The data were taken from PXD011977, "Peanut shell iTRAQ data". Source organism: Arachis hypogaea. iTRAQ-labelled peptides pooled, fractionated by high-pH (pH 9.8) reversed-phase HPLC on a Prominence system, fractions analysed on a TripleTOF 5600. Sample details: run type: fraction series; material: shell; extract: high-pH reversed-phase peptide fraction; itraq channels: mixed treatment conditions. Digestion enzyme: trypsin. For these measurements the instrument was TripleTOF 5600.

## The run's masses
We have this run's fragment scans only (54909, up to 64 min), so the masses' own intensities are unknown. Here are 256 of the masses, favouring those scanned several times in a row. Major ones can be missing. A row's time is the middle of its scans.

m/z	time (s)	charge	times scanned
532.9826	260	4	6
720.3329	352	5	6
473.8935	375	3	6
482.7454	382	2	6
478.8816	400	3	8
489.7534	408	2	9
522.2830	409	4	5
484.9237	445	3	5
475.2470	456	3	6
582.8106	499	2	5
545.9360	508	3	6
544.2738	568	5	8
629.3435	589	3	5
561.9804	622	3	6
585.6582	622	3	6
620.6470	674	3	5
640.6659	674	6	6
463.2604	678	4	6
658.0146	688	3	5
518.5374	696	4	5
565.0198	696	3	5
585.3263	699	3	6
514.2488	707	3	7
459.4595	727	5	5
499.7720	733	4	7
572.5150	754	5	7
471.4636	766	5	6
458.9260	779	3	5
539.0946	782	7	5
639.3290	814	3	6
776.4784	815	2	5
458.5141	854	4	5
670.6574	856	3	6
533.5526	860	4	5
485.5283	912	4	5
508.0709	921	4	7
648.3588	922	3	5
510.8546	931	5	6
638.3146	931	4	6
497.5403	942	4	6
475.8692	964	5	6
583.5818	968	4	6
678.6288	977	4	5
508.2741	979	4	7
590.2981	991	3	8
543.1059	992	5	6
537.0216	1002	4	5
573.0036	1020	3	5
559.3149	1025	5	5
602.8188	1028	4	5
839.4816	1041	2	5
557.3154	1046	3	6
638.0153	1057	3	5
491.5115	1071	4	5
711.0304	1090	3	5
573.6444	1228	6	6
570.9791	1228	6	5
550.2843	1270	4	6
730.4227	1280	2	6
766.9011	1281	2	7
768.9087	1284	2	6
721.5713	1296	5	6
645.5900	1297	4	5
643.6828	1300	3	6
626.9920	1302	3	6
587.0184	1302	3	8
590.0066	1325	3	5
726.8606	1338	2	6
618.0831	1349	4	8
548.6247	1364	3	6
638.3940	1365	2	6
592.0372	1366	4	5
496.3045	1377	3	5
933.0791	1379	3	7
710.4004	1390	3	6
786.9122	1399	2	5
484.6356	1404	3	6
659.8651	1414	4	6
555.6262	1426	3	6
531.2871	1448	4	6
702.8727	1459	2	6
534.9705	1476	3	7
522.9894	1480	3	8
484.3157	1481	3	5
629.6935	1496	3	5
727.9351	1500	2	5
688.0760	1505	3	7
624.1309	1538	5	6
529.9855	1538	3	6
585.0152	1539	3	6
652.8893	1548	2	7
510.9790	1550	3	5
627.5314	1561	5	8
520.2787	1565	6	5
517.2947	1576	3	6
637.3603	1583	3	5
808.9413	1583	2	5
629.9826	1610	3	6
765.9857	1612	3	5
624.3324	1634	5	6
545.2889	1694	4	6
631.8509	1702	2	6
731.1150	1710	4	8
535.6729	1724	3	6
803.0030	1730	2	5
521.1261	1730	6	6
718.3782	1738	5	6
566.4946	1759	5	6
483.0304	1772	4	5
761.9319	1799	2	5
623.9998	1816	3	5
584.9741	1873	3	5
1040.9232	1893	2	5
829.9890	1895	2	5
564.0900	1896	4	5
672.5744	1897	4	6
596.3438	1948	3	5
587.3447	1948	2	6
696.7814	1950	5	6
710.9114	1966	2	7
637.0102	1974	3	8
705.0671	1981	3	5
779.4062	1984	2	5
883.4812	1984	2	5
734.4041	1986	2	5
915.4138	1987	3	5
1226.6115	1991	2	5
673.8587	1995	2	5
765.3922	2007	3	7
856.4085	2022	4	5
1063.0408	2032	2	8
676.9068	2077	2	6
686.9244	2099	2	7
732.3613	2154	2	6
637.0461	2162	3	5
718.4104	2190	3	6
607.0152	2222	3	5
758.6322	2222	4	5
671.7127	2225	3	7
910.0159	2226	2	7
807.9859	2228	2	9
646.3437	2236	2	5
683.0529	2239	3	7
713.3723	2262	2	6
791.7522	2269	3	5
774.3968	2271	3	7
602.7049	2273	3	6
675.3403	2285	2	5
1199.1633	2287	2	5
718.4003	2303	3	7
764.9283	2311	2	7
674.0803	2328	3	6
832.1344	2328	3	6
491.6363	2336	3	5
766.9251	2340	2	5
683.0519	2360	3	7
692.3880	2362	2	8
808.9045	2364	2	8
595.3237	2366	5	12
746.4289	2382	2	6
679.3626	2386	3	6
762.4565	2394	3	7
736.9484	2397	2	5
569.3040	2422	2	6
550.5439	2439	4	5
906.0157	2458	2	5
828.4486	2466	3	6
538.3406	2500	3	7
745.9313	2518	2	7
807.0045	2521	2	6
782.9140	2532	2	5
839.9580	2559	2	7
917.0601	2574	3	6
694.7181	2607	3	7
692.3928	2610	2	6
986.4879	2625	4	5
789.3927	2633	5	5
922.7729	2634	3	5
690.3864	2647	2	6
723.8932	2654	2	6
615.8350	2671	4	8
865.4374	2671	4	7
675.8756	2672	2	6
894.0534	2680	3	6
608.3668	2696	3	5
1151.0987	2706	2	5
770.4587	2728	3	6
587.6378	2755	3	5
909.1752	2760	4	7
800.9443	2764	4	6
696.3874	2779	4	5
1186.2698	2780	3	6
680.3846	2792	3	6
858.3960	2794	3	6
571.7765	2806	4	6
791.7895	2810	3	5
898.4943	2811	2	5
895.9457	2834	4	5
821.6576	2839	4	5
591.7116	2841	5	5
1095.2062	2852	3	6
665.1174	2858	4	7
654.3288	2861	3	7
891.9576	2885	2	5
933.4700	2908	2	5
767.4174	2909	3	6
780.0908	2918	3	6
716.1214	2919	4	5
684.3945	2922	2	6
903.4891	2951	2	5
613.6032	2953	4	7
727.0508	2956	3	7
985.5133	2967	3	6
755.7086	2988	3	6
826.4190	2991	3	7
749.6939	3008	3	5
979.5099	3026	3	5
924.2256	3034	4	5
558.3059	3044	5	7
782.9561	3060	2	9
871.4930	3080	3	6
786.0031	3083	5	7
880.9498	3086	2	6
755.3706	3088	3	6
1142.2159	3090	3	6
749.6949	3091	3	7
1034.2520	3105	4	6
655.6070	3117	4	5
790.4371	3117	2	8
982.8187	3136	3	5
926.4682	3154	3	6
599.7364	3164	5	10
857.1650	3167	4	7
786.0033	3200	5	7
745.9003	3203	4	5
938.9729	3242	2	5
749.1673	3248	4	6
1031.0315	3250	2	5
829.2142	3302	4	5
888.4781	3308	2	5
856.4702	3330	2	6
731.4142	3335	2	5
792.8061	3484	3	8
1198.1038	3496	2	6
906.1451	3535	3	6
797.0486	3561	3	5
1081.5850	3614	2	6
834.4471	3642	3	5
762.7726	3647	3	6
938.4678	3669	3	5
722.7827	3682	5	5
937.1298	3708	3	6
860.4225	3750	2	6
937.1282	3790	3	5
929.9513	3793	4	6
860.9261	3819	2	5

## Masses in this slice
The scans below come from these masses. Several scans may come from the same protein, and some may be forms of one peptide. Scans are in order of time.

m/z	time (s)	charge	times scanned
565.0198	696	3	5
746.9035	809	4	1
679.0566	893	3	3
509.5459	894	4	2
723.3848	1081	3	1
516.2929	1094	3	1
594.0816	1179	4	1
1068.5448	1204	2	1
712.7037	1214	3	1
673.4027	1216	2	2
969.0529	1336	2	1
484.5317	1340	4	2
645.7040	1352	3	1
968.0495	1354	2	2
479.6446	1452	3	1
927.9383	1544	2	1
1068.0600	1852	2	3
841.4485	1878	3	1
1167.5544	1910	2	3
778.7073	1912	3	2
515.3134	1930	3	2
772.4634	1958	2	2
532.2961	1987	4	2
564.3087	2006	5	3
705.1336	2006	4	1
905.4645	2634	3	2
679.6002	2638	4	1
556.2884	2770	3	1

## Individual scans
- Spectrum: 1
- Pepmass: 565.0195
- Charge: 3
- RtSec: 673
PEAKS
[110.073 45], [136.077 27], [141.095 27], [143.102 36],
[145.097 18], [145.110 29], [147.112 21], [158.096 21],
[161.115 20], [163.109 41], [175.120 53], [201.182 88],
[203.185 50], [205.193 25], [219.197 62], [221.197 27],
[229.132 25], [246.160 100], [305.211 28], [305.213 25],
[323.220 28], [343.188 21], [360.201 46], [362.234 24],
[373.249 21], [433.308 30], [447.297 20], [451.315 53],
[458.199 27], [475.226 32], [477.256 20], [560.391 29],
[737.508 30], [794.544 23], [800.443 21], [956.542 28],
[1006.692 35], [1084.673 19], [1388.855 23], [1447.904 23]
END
Top candidate: (+304.21)-K(+304.21)GVLIVN(+0.98)NAR - favoured or (+304.21)-K(+304.21)GVLIVNN(+0.98)AR - outside chance
Localization is not certain.
Source protein: Formate dehydrogenase, mitochondrial (Ahy_A05g022553, A0A444Z225)
Labelled peaks (top candidate):
* 175.12 = y1
* 246.16 = y2
* 360.20 = y3
* 475.23 = y4
* 956.54 = y9
* 737.51 = b1
* 794.54 = b2
* 447.30 = b3^2
* 1006.69 = b4
* 560.39 = b5^2
* 1447.90 = b8
* 229.13 = y2-17
* 458.20 = y4-17
* 305.21 = cleaved tag

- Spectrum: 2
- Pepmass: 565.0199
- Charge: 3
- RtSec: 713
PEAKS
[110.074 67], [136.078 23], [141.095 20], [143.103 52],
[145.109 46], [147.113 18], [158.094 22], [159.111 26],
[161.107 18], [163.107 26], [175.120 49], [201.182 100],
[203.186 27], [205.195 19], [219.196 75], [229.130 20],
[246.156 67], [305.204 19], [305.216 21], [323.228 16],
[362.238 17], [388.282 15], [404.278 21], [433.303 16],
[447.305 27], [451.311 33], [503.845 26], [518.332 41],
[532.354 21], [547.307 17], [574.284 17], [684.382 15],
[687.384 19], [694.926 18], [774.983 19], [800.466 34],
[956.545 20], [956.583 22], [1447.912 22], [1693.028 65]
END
Top candidate: (+304.21)-K(+304.21)GVLIVNN(+0.98)AR - probable
Source protein: Formate dehydrogenase, mitochondrial (Ahy_A05g022553, A0A444Z225)
Labelled peaks:
* 175.12 = y1
* 246.16 = y2
* 574.28 = y5
* 687.38 = y6
* 800.47 = y7
* 956.55 = y9
* 447.31 = b3^2
* 503.85 = b4^2
* 1447.91 = b8
* 158.09 = y1-17
* 229.13 = y2-17

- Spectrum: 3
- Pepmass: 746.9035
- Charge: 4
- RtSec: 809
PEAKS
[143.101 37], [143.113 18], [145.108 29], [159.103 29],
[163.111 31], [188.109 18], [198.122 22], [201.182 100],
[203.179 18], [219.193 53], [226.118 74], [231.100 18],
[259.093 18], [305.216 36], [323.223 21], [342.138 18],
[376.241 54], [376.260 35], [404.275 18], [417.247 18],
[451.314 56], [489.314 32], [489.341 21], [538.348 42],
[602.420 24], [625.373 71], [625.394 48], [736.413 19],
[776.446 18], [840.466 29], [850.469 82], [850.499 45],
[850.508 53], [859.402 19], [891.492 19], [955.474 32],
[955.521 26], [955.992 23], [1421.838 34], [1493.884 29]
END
Top candidate: (+304.21)-AIIK(+304.21)EEEEETEPQPQSSK(+304.21) - secure
Source protein: AB hydrolase-1 domain-containing protein (Ahy_A06g027397, A0A445CNK0)
Labelled peaks:
* 451.31 = y1
* 538.35 = y2
* 625.37 = y3
* 850.50 = y5
* 489.34 = b2
* 602.42 = b3
* 1421.84 = b7
* 840.47 = b9^2
* 955.52 = b11^2
* 736.41 = y4-17

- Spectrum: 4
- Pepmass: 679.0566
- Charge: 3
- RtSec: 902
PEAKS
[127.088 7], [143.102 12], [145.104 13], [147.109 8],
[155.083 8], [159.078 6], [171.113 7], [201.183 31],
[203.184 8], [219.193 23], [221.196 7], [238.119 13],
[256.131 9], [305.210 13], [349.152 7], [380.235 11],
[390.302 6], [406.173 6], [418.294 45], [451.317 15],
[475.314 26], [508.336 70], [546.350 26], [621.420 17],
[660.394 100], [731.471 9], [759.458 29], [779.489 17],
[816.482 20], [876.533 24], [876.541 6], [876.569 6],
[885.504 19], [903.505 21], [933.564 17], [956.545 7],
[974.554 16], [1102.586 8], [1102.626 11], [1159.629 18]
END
Top candidate: (+304.21)-LGANVGSAQGPTGLGK(+304.21) - secure
Source protein: Photosystem II D2 protein (DS421_19g655850, A0A6B9V8M8)
Labelled peaks:
* 451.32 = y1
* 508.34 = y2
* 621.42 = y3
* 779.49 = y5
* 876.54 = y6
* 933.56 = y7
* 418.29 = b1
* 475.31 = b2
* 546.35 = b3
* 660.39 = b4
* 759.46 = b5
* 816.48 = b6
* 903.51 = b7
* 974.55 = b8
* 1159.63 = b10
* 885.50 = b7-18
* 956.55 = b8-18
* 390.30 = a1
* 731.47 = a5
* 171.11 = internal GL
* 305.21 = cleaved tag

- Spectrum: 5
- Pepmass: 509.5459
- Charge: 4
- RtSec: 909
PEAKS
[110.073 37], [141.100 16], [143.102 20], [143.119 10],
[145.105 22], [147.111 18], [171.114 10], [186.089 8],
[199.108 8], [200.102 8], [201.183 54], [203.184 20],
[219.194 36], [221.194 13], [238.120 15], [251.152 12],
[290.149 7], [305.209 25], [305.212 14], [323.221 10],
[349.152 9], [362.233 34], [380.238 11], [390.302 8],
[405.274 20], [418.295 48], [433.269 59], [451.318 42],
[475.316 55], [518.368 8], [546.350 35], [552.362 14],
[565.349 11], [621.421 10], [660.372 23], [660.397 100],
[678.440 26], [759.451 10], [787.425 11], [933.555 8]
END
Same neutral mass as scan 4, in a different charge state and at about the same time. Recurring here: that scan's b1, b2, b3, b4, b5, y1, y3 and y7.
Top candidate: (+304.21)-LGANVGSAQGPTGLGK(+304.21) - secure
Source protein: Photosystem II D2 protein (DS421_19g655850, A0A6B9V8M8)
Labelled peaks:
* 451.32 = y1
* 621.42 = y3
* 678.44 = y4
* 933.56 = y7
* 418.30 = b1
* 475.32 = b2
* 546.35 = b3
* 660.40 = b4
* 759.45 = b5
* 390.30 = a1
* 518.37 = a3
* 305.21 = cleaved tag

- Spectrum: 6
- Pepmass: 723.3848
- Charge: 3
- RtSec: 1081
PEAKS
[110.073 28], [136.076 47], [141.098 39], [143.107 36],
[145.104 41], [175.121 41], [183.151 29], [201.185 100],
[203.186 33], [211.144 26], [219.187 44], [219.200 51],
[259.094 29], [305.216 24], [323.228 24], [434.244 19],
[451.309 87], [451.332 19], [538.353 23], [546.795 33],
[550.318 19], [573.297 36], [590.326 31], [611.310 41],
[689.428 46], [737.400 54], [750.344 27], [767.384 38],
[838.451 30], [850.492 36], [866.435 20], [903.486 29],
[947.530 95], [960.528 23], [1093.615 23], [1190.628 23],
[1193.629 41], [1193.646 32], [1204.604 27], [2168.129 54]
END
Top candidate: (+304.21)-RLDSTTNEPLFTNVTR - secure
Source protein: poly(A)-specific ribonuclease (Ahy_A06g030722, A0A445CX71)
Labelled peaks:
* 175.12 = y1
* 590.33 = y5
* 737.40 = y6
* 850.49 = y7
* 947.53 = y8
* 1190.63 = y10
* 689.43 = b3
* 546.80 = b7^2
* 573.30 = y5-17
* 960.53 = b6-18
* 1204.60 = b8-17
* 305.22 = cleaved tag

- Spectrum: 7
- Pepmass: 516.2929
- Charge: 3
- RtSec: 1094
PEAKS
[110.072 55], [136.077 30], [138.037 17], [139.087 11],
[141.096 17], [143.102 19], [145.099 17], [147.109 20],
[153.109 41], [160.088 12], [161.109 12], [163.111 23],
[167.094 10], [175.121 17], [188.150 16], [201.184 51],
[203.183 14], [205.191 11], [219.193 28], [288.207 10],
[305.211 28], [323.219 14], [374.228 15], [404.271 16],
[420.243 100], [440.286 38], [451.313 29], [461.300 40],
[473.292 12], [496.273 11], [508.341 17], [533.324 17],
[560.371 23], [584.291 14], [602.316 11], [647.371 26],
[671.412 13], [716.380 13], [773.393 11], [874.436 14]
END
Top candidate: (+304.21)-VGVLTGNQGEIR - secure
Source protein: Peroxidase (Ahy_B01g055054, A0A445AUY4)
Labelled peaks:
* 175.12 = y1
* 288.21 = y2
* 602.32 = y5
* 716.38 = y6
* 773.39 = y7
* 874.44 = y8
* 461.30 = b2
* 560.37 = b3
* 305.21 = cleaved tag

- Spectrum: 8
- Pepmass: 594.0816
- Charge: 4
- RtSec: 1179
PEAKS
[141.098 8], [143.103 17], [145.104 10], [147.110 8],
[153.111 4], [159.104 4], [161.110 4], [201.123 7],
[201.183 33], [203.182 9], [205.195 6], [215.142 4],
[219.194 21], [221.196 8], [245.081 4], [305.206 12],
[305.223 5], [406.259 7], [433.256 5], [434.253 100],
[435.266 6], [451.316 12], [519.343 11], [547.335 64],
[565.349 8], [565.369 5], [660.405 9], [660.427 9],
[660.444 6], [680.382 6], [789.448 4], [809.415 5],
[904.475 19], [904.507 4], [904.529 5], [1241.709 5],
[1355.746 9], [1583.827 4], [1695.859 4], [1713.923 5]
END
Top candidate: (+304.21)-EIIEDIDK(+304.21)EDNK(+304.21) - secure
Source protein: Bet v I/Major latex protein domain-containing protein (Ahy_A09g045792, A0A445BN93)
Labelled peaks:
* 451.32 = y1
* 565.37 = y2
* 680.38 = y3
* 809.42 = y4
* 1241.71 = y5
* 1713.92 = y9
* 434.25 = b1
* 547.34 = b2
* 660.43 = b3
* 789.45 = b4
* 904.51 = b5
* 1695.86 = y9-18
* 406.26 = a1
* 519.34 = a2

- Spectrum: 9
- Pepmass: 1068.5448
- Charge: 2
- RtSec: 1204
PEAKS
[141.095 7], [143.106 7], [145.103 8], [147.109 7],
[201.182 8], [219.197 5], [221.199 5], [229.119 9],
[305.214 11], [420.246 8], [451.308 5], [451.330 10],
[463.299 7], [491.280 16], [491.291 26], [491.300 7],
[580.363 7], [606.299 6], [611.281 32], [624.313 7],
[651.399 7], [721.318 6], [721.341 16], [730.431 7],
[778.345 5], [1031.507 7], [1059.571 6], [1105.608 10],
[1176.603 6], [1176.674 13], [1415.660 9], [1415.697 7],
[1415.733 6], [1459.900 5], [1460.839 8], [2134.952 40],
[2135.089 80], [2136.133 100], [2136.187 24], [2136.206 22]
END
Top candidate: (+304.21)-WPQEDAPDEIAEK(+304.21) - probable
Source protein: AB hydrolase-1 domain-containing protein (Ahy_A06g027397, A0A445CNK0)
Labelled peaks:
* 580.36 = y2
* 651.40 = y3
* 1105.61 = y7
* 491.29 = b1
* 1031.51 = b6
* 463.30 = a1
* 305.21 = cleaved tag

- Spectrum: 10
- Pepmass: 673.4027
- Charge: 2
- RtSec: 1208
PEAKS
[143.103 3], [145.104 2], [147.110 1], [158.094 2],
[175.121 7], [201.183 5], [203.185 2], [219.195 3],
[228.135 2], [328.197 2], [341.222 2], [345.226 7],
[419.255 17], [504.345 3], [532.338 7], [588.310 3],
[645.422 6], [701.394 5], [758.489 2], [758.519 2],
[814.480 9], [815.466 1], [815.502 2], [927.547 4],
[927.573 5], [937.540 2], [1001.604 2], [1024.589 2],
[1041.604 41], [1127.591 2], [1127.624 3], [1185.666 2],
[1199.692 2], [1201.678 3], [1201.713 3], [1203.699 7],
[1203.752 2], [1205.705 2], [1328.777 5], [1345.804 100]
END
Top candidate: (+304.21)-NILLNEGIR - secure
Source protein: a variant or close relative of Photosystem II D2 protein (DS421_19g655850, A0A6B9V8M8)
Labelled peaks:
* 175.12 = y1
* 345.23 = y3
* 588.31 = y5
* 701.39 = y6
* 814.48 = y7
* 927.57 = y8
* 419.26 = b1
* 532.34 = b2
* 645.42 = b3
* 758.52 = b4
* 1001.60 = b6
* 158.09 = y1-17
* 328.20 = y3-17
* 1041.60 = b7-17
* 504.35 = a2
* 1345.80 = p
* 228.14 = internal LN

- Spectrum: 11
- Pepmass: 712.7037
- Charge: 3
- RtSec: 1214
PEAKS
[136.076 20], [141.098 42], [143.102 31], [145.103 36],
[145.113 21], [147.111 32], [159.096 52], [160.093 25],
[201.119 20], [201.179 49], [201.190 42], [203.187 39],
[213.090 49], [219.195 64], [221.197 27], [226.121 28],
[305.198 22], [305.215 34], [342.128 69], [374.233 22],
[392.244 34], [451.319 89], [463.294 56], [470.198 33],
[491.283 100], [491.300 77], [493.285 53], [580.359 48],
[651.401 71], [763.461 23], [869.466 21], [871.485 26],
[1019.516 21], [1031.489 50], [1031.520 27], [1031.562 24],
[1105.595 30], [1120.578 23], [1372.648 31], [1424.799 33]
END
Same neutral mass as scan 9, in a different charge state and at about the same time. The peaks in common include scan 9's b1, b6, y2, y3 and y7.
Top candidate: (+304.21)-WPQEDAPDEIAEK(+304.21) - secure
Source protein: AB hydrolase-1 domain-containing protein (Ahy_A06g027397, A0A445CNK0)
Labelled peaks:
* 451.32 = y1
* 580.36 = y2
* 651.40 = y3
* 1105.60 = y7
* 491.30 = b1
* 1031.52 = b6
* 1372.65 = b9
* 374.23 = y4-17^2
* 463.29 = a1
* 342.13 = internal PDE
* 305.22 = cleaved tag

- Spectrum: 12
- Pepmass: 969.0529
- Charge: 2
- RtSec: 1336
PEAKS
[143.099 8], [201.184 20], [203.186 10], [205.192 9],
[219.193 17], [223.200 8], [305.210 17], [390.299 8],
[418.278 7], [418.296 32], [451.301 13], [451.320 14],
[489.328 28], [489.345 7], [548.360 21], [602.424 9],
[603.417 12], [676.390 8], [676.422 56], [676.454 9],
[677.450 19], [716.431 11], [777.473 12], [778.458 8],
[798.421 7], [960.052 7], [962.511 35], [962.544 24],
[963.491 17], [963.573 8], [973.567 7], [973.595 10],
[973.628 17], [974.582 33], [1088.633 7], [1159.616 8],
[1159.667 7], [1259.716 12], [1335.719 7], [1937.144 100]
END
Top candidate: (+304.21)-IAINMDPVTPQK(+304.21) isolated at M+2 - secure
Source protein: Peroxidase (Ahy_B01g055054, A0A445AUY4)
Labelled peaks:
* 451.32 = y1
* 676.42 = y3
* 777.47 = y4
* 973.60 = y6
* 1088.63 = y7
* 418.30 = b1
* 489.33 = b2
* 602.42 = b3
* 962.54 = b6
* 1259.72 = b9
* 390.30 = a1

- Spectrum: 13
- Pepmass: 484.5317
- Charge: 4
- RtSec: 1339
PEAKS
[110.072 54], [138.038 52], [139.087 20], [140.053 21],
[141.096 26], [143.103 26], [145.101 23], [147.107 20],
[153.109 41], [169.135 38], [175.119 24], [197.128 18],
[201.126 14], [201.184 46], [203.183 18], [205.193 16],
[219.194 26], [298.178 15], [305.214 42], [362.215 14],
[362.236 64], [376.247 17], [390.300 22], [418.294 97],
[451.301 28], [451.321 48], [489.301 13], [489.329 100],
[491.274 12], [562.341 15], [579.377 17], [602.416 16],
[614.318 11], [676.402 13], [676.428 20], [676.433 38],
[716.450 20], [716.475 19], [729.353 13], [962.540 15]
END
Top candidate: (+304.21)-IAINMDPVTPQK(+304.21) - secure
Source protein: Peroxidase (Ahy_B01g055054, A0A445AUY4)
Labelled peaks:
* 451.32 = y1
* 579.38 = y2
* 676.43 = y3
* 418.29 = b1
* 489.33 = b2
* 602.42 = b3
* 716.45 = b4
* 962.54 = b6
* 562.34 = y2-17
* 390.30 = a1
* 298.18 = internal PVT
* 305.21 = cleaved tag

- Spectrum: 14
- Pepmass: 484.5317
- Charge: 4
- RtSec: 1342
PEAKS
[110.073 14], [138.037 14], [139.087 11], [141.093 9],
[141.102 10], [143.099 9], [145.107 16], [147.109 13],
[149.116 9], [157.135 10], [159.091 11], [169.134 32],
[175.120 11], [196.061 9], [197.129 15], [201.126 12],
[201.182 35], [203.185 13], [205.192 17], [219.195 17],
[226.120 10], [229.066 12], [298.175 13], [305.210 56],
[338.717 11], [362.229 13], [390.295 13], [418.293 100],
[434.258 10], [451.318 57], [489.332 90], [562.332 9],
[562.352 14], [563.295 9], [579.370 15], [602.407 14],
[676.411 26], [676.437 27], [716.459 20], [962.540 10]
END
Same precursor as scan 13 and at about the same time. The peaks in common include that scan's b1, b2, b3, b4, b6, y1, y2 and y3.
Top candidate: (+304.21)-IAINMDPVTPQK(+304.21) - secure
Source protein: Peroxidase (Ahy_B01g055054, A0A445AUY4)
Labelled peaks:
* 451.32 = y1
* 579.37 = y2
* 676.44 = y3
* 338.72 = y3^2
* 418.29 = b1
* 489.33 = b2
* 602.41 = b3
* 716.46 = b4
* 962.54 = b6
* 562.35 = y2-17
* 390.30 = a1
* 169.13 = internal PV-28
* 197.13 = internal PV
* 226.12 = internal PQ
* 298.18 = internal PVT
* 305.21 = cleaved tag

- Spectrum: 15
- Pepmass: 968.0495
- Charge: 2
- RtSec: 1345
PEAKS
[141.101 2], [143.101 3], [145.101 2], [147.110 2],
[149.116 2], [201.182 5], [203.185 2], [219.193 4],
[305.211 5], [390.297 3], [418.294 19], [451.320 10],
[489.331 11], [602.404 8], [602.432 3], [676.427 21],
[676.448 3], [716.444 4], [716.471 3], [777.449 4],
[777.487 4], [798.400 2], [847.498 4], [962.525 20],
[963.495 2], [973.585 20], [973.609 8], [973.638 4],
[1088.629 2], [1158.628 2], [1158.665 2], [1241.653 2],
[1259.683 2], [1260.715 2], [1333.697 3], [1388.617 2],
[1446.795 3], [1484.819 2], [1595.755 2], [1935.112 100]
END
The same neutral mass as scan 13, at another charge and at about the same time. Recurring here: that scan's b1, b2, b6, y1 and y3.
Top candidate: (+304.21)-IAINMDPVTPQK(+304.21) - secure
Source protein: Peroxidase (Ahy_B01g055054, A0A445AUY4)
Labelled peaks:
* 451.32 = y1
* 676.43 = y3
* 777.49 = y4
* 973.61 = y6
* 1088.63 = y7
* 1333.70 = y9
* 1446.80 = y10
* 418.29 = b1
* 489.33 = b2
* 716.47 = b4
* 847.50 = b5
* 962.53 = b6
* 1158.67 = b8
* 1259.68 = b9
* 1484.82 = b11
* 390.30 = a1
* 1935.11 = p
* 305.21 = cleaved tag

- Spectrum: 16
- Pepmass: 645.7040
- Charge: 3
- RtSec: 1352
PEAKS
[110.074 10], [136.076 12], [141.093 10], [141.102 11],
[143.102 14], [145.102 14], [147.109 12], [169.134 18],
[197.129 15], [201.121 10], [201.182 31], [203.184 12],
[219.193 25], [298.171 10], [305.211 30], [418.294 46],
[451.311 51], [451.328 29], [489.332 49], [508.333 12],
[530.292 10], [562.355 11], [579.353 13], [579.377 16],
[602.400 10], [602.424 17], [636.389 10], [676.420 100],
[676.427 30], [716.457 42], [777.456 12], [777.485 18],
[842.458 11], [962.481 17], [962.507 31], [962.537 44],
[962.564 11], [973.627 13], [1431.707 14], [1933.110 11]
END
The same neutral mass as scan 15, in a different charge state and at about the same time. The peaks in common include scan 15's b1, b2, b4, b6, y1, y3 and y4.
Top candidate: (+304.21)-IAINMDPVTPQK(+304.21) - secure
Source protein: Peroxidase (Ahy_B01g055054, A0A445AUY4)
Labelled peaks:
* 451.31 = y1
* 579.38 = y2
* 676.43 = y3
* 777.49 = y4
* 418.29 = b1
* 489.33 = b2
* 602.42 = b3
* 716.46 = b4
* 962.54 = b6
* 562.36 = y2-17
* 305.21 = cleaved tag

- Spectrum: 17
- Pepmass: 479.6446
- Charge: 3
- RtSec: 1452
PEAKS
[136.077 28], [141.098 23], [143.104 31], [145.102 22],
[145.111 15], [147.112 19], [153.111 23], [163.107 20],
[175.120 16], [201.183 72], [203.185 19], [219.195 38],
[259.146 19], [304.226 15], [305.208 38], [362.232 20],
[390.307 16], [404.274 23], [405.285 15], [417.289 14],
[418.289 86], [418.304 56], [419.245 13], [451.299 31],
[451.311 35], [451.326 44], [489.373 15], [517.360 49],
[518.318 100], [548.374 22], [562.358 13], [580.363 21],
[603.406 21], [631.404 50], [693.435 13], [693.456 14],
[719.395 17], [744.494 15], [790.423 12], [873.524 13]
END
Top candidate: (+304.21)-VNLIIEK(+304.21) - favoured or (+304.21)-IRGLLEK(+304.21) - outside chance or (+304.21)-LVGGLEIK(+304.21) - outside chance
Different peptides fit this precursor.
Source protein: Pentatricopeptide repeat-containing protein (Ahy_Scaffold8g108422, A0A444WNX2), if the peptide is right
Labelled peaks (top candidate):
* 451.31 = y1
* 580.36 = y2
* 693.44 = y3
* 404.27 = b1
* 518.32 = b2
* 631.40 = b3
* 744.49 = b4
* 562.36 = y2-18
* 451.30 = y5-18^2
* 603.41 = a3
* 305.21 = cleaved tag

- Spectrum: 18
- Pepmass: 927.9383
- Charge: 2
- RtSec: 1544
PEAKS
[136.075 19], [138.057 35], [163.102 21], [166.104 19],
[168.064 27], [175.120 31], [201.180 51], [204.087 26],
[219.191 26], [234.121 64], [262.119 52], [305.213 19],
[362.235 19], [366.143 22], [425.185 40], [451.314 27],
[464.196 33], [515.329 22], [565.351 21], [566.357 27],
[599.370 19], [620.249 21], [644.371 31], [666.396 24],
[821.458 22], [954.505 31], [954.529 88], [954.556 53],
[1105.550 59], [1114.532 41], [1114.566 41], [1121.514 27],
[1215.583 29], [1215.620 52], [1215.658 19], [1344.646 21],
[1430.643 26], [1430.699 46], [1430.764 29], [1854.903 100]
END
Top candidate: NFYSQTC(+57.02)PNVEQLVR - secure
Source protein: Peroxidase (Ahy_B01g055054, A0A445AUY4)
Labelled peaks:
* 175.12 = y1
* 515.33 = y4
* 644.37 = y5
* 954.53 = y8
* 1114.57 = y9
* 1215.62 = y10
* 1430.70 = y12
* 262.12 = b2
* 425.19 = b3
* 234.12 = a2
* 136.08 = Imm-Y

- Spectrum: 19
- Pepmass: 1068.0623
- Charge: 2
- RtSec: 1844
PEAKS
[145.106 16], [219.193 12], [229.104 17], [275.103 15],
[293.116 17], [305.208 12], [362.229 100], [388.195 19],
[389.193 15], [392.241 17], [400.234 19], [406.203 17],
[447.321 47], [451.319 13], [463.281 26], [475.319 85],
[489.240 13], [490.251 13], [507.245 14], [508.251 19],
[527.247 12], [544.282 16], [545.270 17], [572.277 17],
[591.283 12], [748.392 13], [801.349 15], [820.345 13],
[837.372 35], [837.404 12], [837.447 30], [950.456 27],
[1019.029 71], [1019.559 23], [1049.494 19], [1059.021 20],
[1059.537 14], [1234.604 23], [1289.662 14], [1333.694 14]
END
Top candidate: (+304.21)-GIPMVVANPDYVTVEAR - probable
Source protein: Uncharacterized protein (Ahy_B03g063106, A0A444ZWA2)
Labelled peaks:
* 837.45 = y7
* 1234.60 = y11
* 362.23 = b1
* 475.32 = b2
* 447.32 = a2

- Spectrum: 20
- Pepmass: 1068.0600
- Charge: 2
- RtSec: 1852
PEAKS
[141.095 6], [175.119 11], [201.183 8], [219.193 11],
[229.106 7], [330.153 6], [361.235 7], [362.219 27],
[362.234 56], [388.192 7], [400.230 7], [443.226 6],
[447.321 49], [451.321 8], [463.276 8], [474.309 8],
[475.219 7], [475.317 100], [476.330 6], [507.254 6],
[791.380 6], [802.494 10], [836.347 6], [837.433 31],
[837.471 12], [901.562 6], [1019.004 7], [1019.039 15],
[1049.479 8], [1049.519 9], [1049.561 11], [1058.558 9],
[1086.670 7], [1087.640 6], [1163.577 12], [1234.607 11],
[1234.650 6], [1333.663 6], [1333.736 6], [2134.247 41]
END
The same precursor as scan 19 and at about the same time. The peaks in common include scan 19's b1, b2, y7 and y11.
Top candidate: (+304.21)-GIPMVVANPDYVTVEAR - secure
Source protein: Uncharacterized protein (Ahy_B03g063106, A0A444ZWA2)
Labelled peaks:
* 175.12 = y1
* 837.43 = y7
* 1049.52 = y9
* 1163.58 = y10
* 1234.61 = y11
* 1333.66 = y12
* 362.23 = b1
* 475.32 = b2
* 802.49 = b5
* 901.56 = b6
* 447.32 = a2
* 475.22 = internal PDYV

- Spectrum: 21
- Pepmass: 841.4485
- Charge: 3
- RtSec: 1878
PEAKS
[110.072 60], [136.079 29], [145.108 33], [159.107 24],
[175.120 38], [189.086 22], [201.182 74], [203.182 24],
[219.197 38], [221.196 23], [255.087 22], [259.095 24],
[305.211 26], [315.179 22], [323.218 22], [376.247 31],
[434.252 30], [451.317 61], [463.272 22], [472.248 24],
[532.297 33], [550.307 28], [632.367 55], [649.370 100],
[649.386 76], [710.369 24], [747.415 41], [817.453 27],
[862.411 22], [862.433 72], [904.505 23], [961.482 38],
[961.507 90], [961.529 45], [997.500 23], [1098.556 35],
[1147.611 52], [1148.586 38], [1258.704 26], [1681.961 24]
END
Top candidate: (+304.21)-ASSVPASGLTTVSVVN(+0.98)DSSLGIR - probable
Source protein: Translation initiation factor eIF2B subunit delta (Ahy_Scaffold8g108476, A0A444WNB4)
Labelled peaks:
* 175.12 = y1
* 632.37 = y6
* 862.43 = y8
* 961.51 = y9
* 1147.61 = y11
* 376.25 = b1
* 550.31 = b3
* 649.39 = b4
* 904.51 = b7
* 961.53 = b8
* 472.25 = y9-18^2
* 532.30 = b3-18
* 1258.70 = b11-18

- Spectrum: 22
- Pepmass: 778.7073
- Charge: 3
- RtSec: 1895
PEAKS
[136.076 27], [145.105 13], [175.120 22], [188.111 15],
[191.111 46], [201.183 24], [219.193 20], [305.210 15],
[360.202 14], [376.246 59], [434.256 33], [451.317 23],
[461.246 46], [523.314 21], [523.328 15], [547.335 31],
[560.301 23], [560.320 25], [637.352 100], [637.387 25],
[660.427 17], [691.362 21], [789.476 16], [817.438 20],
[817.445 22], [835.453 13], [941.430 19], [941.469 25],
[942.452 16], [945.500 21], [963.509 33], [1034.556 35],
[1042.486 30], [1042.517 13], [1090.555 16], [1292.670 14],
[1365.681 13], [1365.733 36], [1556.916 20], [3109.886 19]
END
Top candidate: (+304.21)-AFNPTQAEETYSMVTANR - secure
Source protein: Photosystem II D2 protein (DS421_19g655850, A0A6B9V8M8)
Labelled peaks:
* 175.12 = y1
* 360.20 = y3
* 461.25 = y4
* 560.32 = y5
* 691.36 = y6
* 941.47 = y8
* 1042.49 = y9
* 376.25 = b1
* 523.31 = b2
* 637.35 = b3
* 835.45 = b5
* 963.51 = b6
* 1034.56 = b7
* 817.45 = b5-18
* 945.50 = b6-18
* 136.08 = Imm-Y
* 305.21 = cleaved tag

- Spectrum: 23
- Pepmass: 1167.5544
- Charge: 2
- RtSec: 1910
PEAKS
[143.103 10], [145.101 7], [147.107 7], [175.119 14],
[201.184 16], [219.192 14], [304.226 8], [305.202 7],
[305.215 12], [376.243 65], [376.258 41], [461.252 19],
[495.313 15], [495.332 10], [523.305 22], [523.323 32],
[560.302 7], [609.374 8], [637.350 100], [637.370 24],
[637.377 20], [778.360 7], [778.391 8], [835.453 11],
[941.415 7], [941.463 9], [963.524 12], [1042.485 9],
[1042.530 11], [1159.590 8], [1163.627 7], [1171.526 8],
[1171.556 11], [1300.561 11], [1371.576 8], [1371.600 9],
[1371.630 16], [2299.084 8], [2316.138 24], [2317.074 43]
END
The same neutral mass as scan 22, in a different charge state and at about the same time. Shared peaks include that scan's b1, b2, b5, b6, y1, y4, y8 and y9.
Top candidate: (+304.21)-AFNPTQAEETYSMVTANR - secure
Source protein: Photosystem II D2 protein (DS421_19g655850, A0A6B9V8M8)
Labelled peaks:
* 175.12 = y1
* 461.25 = y4
* 778.39 = y7
* 941.46 = y8
* 1042.49 = y9
* 1171.56 = y10
* 1300.56 = y11
* 1371.63 = y12
* 376.24 = b1
* 523.32 = b2
* 637.37 = b3
* 835.45 = b5
* 963.52 = b6
* 495.33 = a2
* 609.37 = a3
* 305.22 = cleaved tag

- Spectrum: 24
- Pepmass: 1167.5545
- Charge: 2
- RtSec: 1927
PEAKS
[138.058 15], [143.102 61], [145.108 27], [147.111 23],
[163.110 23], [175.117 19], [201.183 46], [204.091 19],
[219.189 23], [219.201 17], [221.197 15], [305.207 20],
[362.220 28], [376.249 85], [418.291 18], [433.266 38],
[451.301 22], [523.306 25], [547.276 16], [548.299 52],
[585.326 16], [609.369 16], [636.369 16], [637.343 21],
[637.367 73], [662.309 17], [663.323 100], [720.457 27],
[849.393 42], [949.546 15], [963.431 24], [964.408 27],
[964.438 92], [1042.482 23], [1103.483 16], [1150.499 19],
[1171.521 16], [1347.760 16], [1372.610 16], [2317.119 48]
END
The same precursor as scan 23 and at about the same time. Shared peaks include that scan's b1, b3, y1 and y9.
Top candidate: (+304.21)-AFNPTQAEETYSMVTANR - probable
Source protein: Photosystem II D2 protein (DS421_19g655850, A0A6B9V8M8)
Labelled peaks:
* 175.12 = y1
* 1042.48 = y9
* 1171.52 = y10
* 849.39 = y15^2
* 376.25 = b1
* 523.31 = b2
* 637.37 = b3
* 609.37 = a3

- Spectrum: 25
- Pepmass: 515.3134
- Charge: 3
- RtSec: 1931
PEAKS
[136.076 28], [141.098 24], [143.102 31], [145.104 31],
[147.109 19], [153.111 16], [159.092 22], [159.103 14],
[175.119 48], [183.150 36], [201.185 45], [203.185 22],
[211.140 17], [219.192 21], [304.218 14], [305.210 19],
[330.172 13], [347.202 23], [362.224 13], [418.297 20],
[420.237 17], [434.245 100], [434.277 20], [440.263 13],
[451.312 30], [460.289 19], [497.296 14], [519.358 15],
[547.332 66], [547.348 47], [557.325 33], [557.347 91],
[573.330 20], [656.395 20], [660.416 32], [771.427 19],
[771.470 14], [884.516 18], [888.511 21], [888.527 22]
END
Top candidate: (+304.21)-EIIIDVPLATR - secure
Source protein: Photosystem I reaction center subunit III (Ahy_B04g069805, A0A444ZDN0)
Labelled peaks:
* 175.12 = y1
* 347.20 = y3
* 460.29 = y4
* 557.35 = y5
* 656.40 = y6
* 771.43 = y7
* 884.52 = y8
* 547.33 = b2
* 660.42 = b3
* 888.53 = b5
* 330.17 = y3-17
* 434.25 = y8-17^2
* 305.21 = cleaved tag

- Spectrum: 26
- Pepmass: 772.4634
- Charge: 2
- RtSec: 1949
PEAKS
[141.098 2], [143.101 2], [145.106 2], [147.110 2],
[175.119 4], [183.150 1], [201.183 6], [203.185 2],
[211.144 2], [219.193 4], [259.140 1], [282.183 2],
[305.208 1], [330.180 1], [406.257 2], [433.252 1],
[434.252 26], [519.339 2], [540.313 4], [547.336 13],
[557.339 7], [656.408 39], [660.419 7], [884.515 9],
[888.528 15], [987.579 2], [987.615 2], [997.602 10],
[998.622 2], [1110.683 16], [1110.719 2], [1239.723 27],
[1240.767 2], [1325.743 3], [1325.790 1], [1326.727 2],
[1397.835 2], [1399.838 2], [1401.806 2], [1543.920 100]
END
Same neutral mass as scan 25, in a different charge state and at about the same time. Shared peaks include scan 25's b2, b3, b5, y1, y5, y6 and y8.
Top candidate: (+304.21)-EIIIDVPLATR - secure
Source protein: Photosystem I reaction center subunit III (Ahy_B04g069805, A0A444ZDN0)
Labelled peaks:
* 175.12 = y1
* 557.34 = y5
* 656.41 = y6
* 884.52 = y8
* 997.60 = y9
* 1110.68 = y10
* 434.25 = b1
* 547.34 = b2
* 660.42 = b3
* 888.53 = b5
* 259.14 = y2-17
* 330.18 = y3-17
* 540.31 = y5-17
* 406.26 = a1
* 519.34 = a2
* 1543.92 = p
* 211.14 = internal PL

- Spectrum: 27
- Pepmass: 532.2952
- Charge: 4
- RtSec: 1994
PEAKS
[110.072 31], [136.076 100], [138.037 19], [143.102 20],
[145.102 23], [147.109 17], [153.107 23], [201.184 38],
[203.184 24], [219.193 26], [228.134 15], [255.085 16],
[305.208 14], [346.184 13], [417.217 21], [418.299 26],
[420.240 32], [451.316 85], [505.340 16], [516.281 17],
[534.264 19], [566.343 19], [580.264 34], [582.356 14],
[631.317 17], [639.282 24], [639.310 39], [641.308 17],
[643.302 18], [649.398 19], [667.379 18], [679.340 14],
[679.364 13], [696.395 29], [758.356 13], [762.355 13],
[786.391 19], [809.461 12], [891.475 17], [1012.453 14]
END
Top candidate: (+304.21)-C(+57.02)DVIVINMPLTDK(+304.21) - probable
Source protein: Formate dehydrogenase, mitochondrial (Ahy_A05g022553, A0A444Z225)
Labelled peaks:
* 451.32 = y1
* 566.34 = y2
* 667.38 = y3
* 580.26 = b2
* 679.34 = b3
* 891.48 = b5

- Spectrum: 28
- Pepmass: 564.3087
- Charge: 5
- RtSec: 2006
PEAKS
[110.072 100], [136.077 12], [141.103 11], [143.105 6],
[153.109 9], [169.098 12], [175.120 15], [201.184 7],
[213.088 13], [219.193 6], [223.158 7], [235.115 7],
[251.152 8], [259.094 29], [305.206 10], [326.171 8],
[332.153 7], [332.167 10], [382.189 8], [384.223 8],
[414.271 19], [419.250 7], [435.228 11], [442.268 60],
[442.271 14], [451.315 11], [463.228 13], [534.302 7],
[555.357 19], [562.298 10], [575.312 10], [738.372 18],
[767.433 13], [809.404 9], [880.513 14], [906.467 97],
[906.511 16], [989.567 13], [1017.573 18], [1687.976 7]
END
Top candidate: (+304.21)-HIPDLHVLISTPFHPAYVTAER - probable
Source protein: Formate dehydrogenase, mitochondrial (Ahy_A05g022553, A0A444Z225)
Labelled peaks:
* 175.12 = y1
* 575.31 = y5
* 738.37 = y6
* 809.40 = y7
* 906.47 = y8
* 442.27 = b1
* 555.36 = b2
* 767.43 = b4
* 384.22 = b4^2
* 880.51 = b5
* 1017.57 = b6
* 414.27 = a1
* 141.10 = internal PA-28
* 169.10 = internal PA
* 213.09 = internal PD
* 326.17 = internal IPD
* 382.19 = internal PFH
* 463.23 = internal PDLH
* 562.30 = internal PDLHV
* 110.07 = Imm-H
* 136.08 = Imm-Y

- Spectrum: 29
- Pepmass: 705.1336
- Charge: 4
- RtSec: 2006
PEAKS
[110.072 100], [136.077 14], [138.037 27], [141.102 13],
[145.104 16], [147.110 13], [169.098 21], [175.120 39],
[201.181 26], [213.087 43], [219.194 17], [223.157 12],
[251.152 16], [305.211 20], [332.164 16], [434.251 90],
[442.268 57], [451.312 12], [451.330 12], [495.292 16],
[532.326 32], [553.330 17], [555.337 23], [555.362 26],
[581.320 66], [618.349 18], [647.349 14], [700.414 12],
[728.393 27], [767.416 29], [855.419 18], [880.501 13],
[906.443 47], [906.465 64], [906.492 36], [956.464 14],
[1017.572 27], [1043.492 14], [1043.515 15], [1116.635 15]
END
Same neutral mass as scan 28, in a different charge state and at about the same time. The peaks in common include scan 28's b1, b2, b4, b5, b6, y1 and y8.
Top candidate: (+304.21)-HIPDLHVLISTPFHPAYVTAER - probable
Source protein: Formate dehydrogenase, mitochondrial (Ahy_A05g022553, A0A444Z225)
Labelled peaks:
* 175.12 = y1
* 906.47 = y8
* 1043.52 = y9
* 442.27 = b1
* 555.36 = b2
* 767.42 = b4
* 880.50 = b5
* 1017.57 = b6
* 1116.64 = b7
* 110.07 = Imm-H
* 136.08 = Imm-Y
* 305.21 = cleaved tag

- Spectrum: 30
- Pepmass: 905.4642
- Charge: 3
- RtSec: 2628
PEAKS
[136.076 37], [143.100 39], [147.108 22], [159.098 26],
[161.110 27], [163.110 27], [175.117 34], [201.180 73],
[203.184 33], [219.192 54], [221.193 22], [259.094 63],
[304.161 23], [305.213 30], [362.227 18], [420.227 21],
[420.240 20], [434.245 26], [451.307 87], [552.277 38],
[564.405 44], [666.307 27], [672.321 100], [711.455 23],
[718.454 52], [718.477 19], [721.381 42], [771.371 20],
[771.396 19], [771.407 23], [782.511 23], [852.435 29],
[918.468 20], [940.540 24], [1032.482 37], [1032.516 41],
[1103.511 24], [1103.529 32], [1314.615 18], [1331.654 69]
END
Top candidate: (+304.21)-DHDVFNALDVMQNEAFLK(+304.21) - secure
Source protein: Glycylpeptide N-tetradecanoyltransferase (DS421_19g642600, A0A6B9V6J4)
Labelled peaks:
* 564.41 = y2
* 782.51 = y4
* 420.24 = b1
* 672.32 = b3
* 771.40 = b4
* 918.47 = b5
* 1032.52 = b6
* 1103.53 = b7
* 552.28 = b7^2
* 1331.65 = b9
* 1314.62 = b9-17
* 305.21 = cleaved tag

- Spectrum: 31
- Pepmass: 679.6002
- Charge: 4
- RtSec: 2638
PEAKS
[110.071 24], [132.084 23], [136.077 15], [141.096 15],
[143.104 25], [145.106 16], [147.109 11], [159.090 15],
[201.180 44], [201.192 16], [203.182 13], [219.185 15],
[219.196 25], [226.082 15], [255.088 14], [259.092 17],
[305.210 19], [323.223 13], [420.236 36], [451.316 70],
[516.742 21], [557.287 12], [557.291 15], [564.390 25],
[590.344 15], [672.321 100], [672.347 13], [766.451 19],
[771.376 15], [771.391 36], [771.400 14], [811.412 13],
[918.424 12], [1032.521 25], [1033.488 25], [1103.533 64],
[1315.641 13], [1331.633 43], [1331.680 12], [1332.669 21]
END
Top candidate: (+304.21)-DHDVFNALDVMQNEAFLK(+304.21) isolated at M+1 - favoured or (+304.21)-DHDVFNALDVMQN(+0.98)EAFLK(+304.21) - outside chance
Deamidation and a 13C precursor both add about 1 Da.
Source protein: Glycylpeptide N-tetradecanoyltransferase (DS421_19g642600, A0A6B9V6J4)
Labelled peaks (top candidate):
* 451.32 = y1
* 564.39 = y2
* 420.24 = b1
* 557.29 = b2
* 672.32 = b3
* 771.39 = b4
* 1103.53 = b7
* 1331.63 = b9
* 110.07 = Imm-H
* 305.21 = cleaved tag

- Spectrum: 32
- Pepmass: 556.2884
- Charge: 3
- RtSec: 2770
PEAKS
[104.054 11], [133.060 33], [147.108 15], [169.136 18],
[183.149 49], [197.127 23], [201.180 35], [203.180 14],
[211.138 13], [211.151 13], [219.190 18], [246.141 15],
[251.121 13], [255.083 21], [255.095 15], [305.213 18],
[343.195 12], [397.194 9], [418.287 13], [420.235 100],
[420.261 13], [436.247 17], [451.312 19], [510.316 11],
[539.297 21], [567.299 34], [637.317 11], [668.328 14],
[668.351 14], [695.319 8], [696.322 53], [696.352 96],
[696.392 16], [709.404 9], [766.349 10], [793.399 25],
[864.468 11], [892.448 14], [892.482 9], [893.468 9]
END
Top candidate: (+304.21)-DFEPVLSMTPLN - secure
Source protein: Photosystem II D2 protein (DS421_19g655850, A0A6B9V8M8)
Labelled peaks:
* 133.06 = y1
* 246.14 = y2
* 343.20 = y3
* 420.24 = b1
* 567.30 = b2
* 696.35 = b3
* 793.40 = b4
* 892.48 = b5
* 668.35 = a3
* 864.47 = a5
* 197.13 = internal PV
* 104.05 = Imm-M
* 305.21 = cleaved tag

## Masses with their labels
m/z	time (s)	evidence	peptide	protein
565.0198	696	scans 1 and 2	(+304.21)-K(+304.21)GVLIVNN(+0.98)AR	Formate dehydrogenase, mitochondrial (A0A444Z225)
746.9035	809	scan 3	(+304.21)-AIIK(+304.21)EEEEETEPQPQSSK(+304.21)	AB hydrolase-1 domain-containing protein (A0A445CNK0)
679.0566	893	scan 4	(+304.21)-LGANVGSAQGPTGLGK(+304.21)	Photosystem II D2 protein (A0A6B9V8M8)
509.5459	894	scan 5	(+304.21)-LGANVGSAQGPTGLGK(+304.21)	Photosystem II D2 protein (A0A6B9V8M8)
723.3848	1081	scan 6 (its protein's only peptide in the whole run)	(+304.21)-RLDSTTNEPLFTNVTR	poly(A)-specific ribonuclease (A0A445CX71) (rests on one peptide)
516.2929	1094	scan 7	(+304.21)-VGVLTGNQGEIR	Peroxidase (A0A445AUY4)
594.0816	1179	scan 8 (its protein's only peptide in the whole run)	(+304.21)-EIIEDIDK(+304.21)EDNK(+304.21)	Bet v I/Major latex protein domain-containing protein (A0A445BN93) (rests on one peptide)
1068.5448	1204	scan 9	(+304.21)-WPQEDAPDEIAEK(+304.21)	AB hydrolase-1 domain-containing protein (A0A445CNK0)
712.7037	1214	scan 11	(+304.21)-WPQEDAPDEIAEK(+304.21)	AB hydrolase-1 domain-containing protein (A0A445CNK0)
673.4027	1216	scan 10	(+304.21)-NILLNEGIR	a variant or close relative of Photosystem II D2 protein (A0A6B9V8M8)
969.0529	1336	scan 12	(+304.21)-IAINMDPVTPQK(+304.21) isolated at M+2	Peroxidase (A0A445AUY4)
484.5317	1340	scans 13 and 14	(+304.21)-IAINMDPVTPQK(+304.21)	Peroxidase (A0A445AUY4)
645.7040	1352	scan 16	(+304.21)-IAINMDPVTPQK(+304.21)	Peroxidase (A0A445AUY4)
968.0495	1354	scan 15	(+304.21)-IAINMDPVTPQK(+304.21)	Peroxidase (A0A445AUY4)
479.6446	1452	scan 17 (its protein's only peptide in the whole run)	(+304.21)-VNLIIEK(+304.21) (uncertain)	Pentatricopeptide repeat-containing protein (A0A444WNX2), if the peptide is right (rests on one peptide)
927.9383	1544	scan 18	NFYSQTC(+57.02)PNVEQLVR	Peroxidase (A0A445AUY4)
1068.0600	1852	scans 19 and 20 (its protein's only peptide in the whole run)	(+304.21)-GIPMVVANPDYVTVEAR	Uncharacterized protein (A0A444ZWA2) (rests on one peptide)
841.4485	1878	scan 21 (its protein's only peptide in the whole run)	(+304.21)-ASSVPASGLTTVSVVN(+0.98)DSSLGIR	Translation initiation factor eIF2B subunit delta (A0A444WNB4) (rests on one peptide)
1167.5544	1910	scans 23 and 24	(+304.21)-AFNPTQAEETYSMVTANR	Photosystem II D2 protein (A0A6B9V8M8)
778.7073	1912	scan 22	(+304.21)-AFNPTQAEETYSMVTANR	Photosystem II D2 protein (A0A6B9V8M8)
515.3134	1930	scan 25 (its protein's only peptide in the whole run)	(+304.21)-EIIIDVPLATR	Photosystem I reaction center subunit III (A0A444ZDN0) (rests on one peptide)
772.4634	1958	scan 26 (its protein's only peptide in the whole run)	(+304.21)-EIIIDVPLATR	Photosystem I reaction center subunit III (A0A444ZDN0) (rests on one peptide)
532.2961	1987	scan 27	(+304.21)-C(+57.02)DVIVINMPLTDK(+304.21)	Formate dehydrogenase, mitochondrial (A0A444Z225)
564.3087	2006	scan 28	(+304.21)-HIPDLHVLISTPFHPAYVTAER	Formate dehydrogenase, mitochondrial (A0A444Z225)
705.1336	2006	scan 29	(+304.21)-HIPDLHVLISTPFHPAYVTAER	Formate dehydrogenase, mitochondrial (A0A444Z225)
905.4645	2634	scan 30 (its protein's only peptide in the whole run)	(+304.21)-DHDVFNALDVMQNEAFLK(+304.21)	Glycylpeptide N-tetradecanoyltransferase (A0A6B9V6J4) (rests on one peptide)
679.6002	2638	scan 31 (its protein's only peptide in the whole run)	(+304.21)-DHDVFNALDVMQNEAFLK(+304.21) isolated at M+1 (uncertain)	Glycylpeptide N-tetradecanoyltransferase (A0A6B9V6J4) (rests on one peptide)
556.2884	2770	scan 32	(+304.21)-DFEPVLSMTPLN	Photosystem II D2 protein (A0A6B9V8M8)

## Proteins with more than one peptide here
- Scans 1, 2, 27, 28 and 29: 3 peptides of Formate dehydrogenase, mitochondrial (Ahy_A05g022553, A0A444Z225). These scans cover residues 91-112, 253-265 and 280-289 of its 383 residues.
- Scans 3, 9 and 11: 2 peptides of AB hydrolase-1 domain-containing protein (Ahy_A06g027397, A0A445CNK0). These scans cover residues 2-19 and 399-411 of its 544 residues.
- Scans 4, 5, 10, 22, 23, 24 and 32: 4 peptides of Photosystem II D2 protein (DS421_19g655850, A0A6B9V8M8) or of its close relatives.
- Scans 7, 12, 13, 14, 15, 16 and 18: 3 peptides of Peroxidase (Ahy_B01g055054, A0A445AUY4). These scans cover residues 30-44, 243-254 and 310-321 of its 328 residues.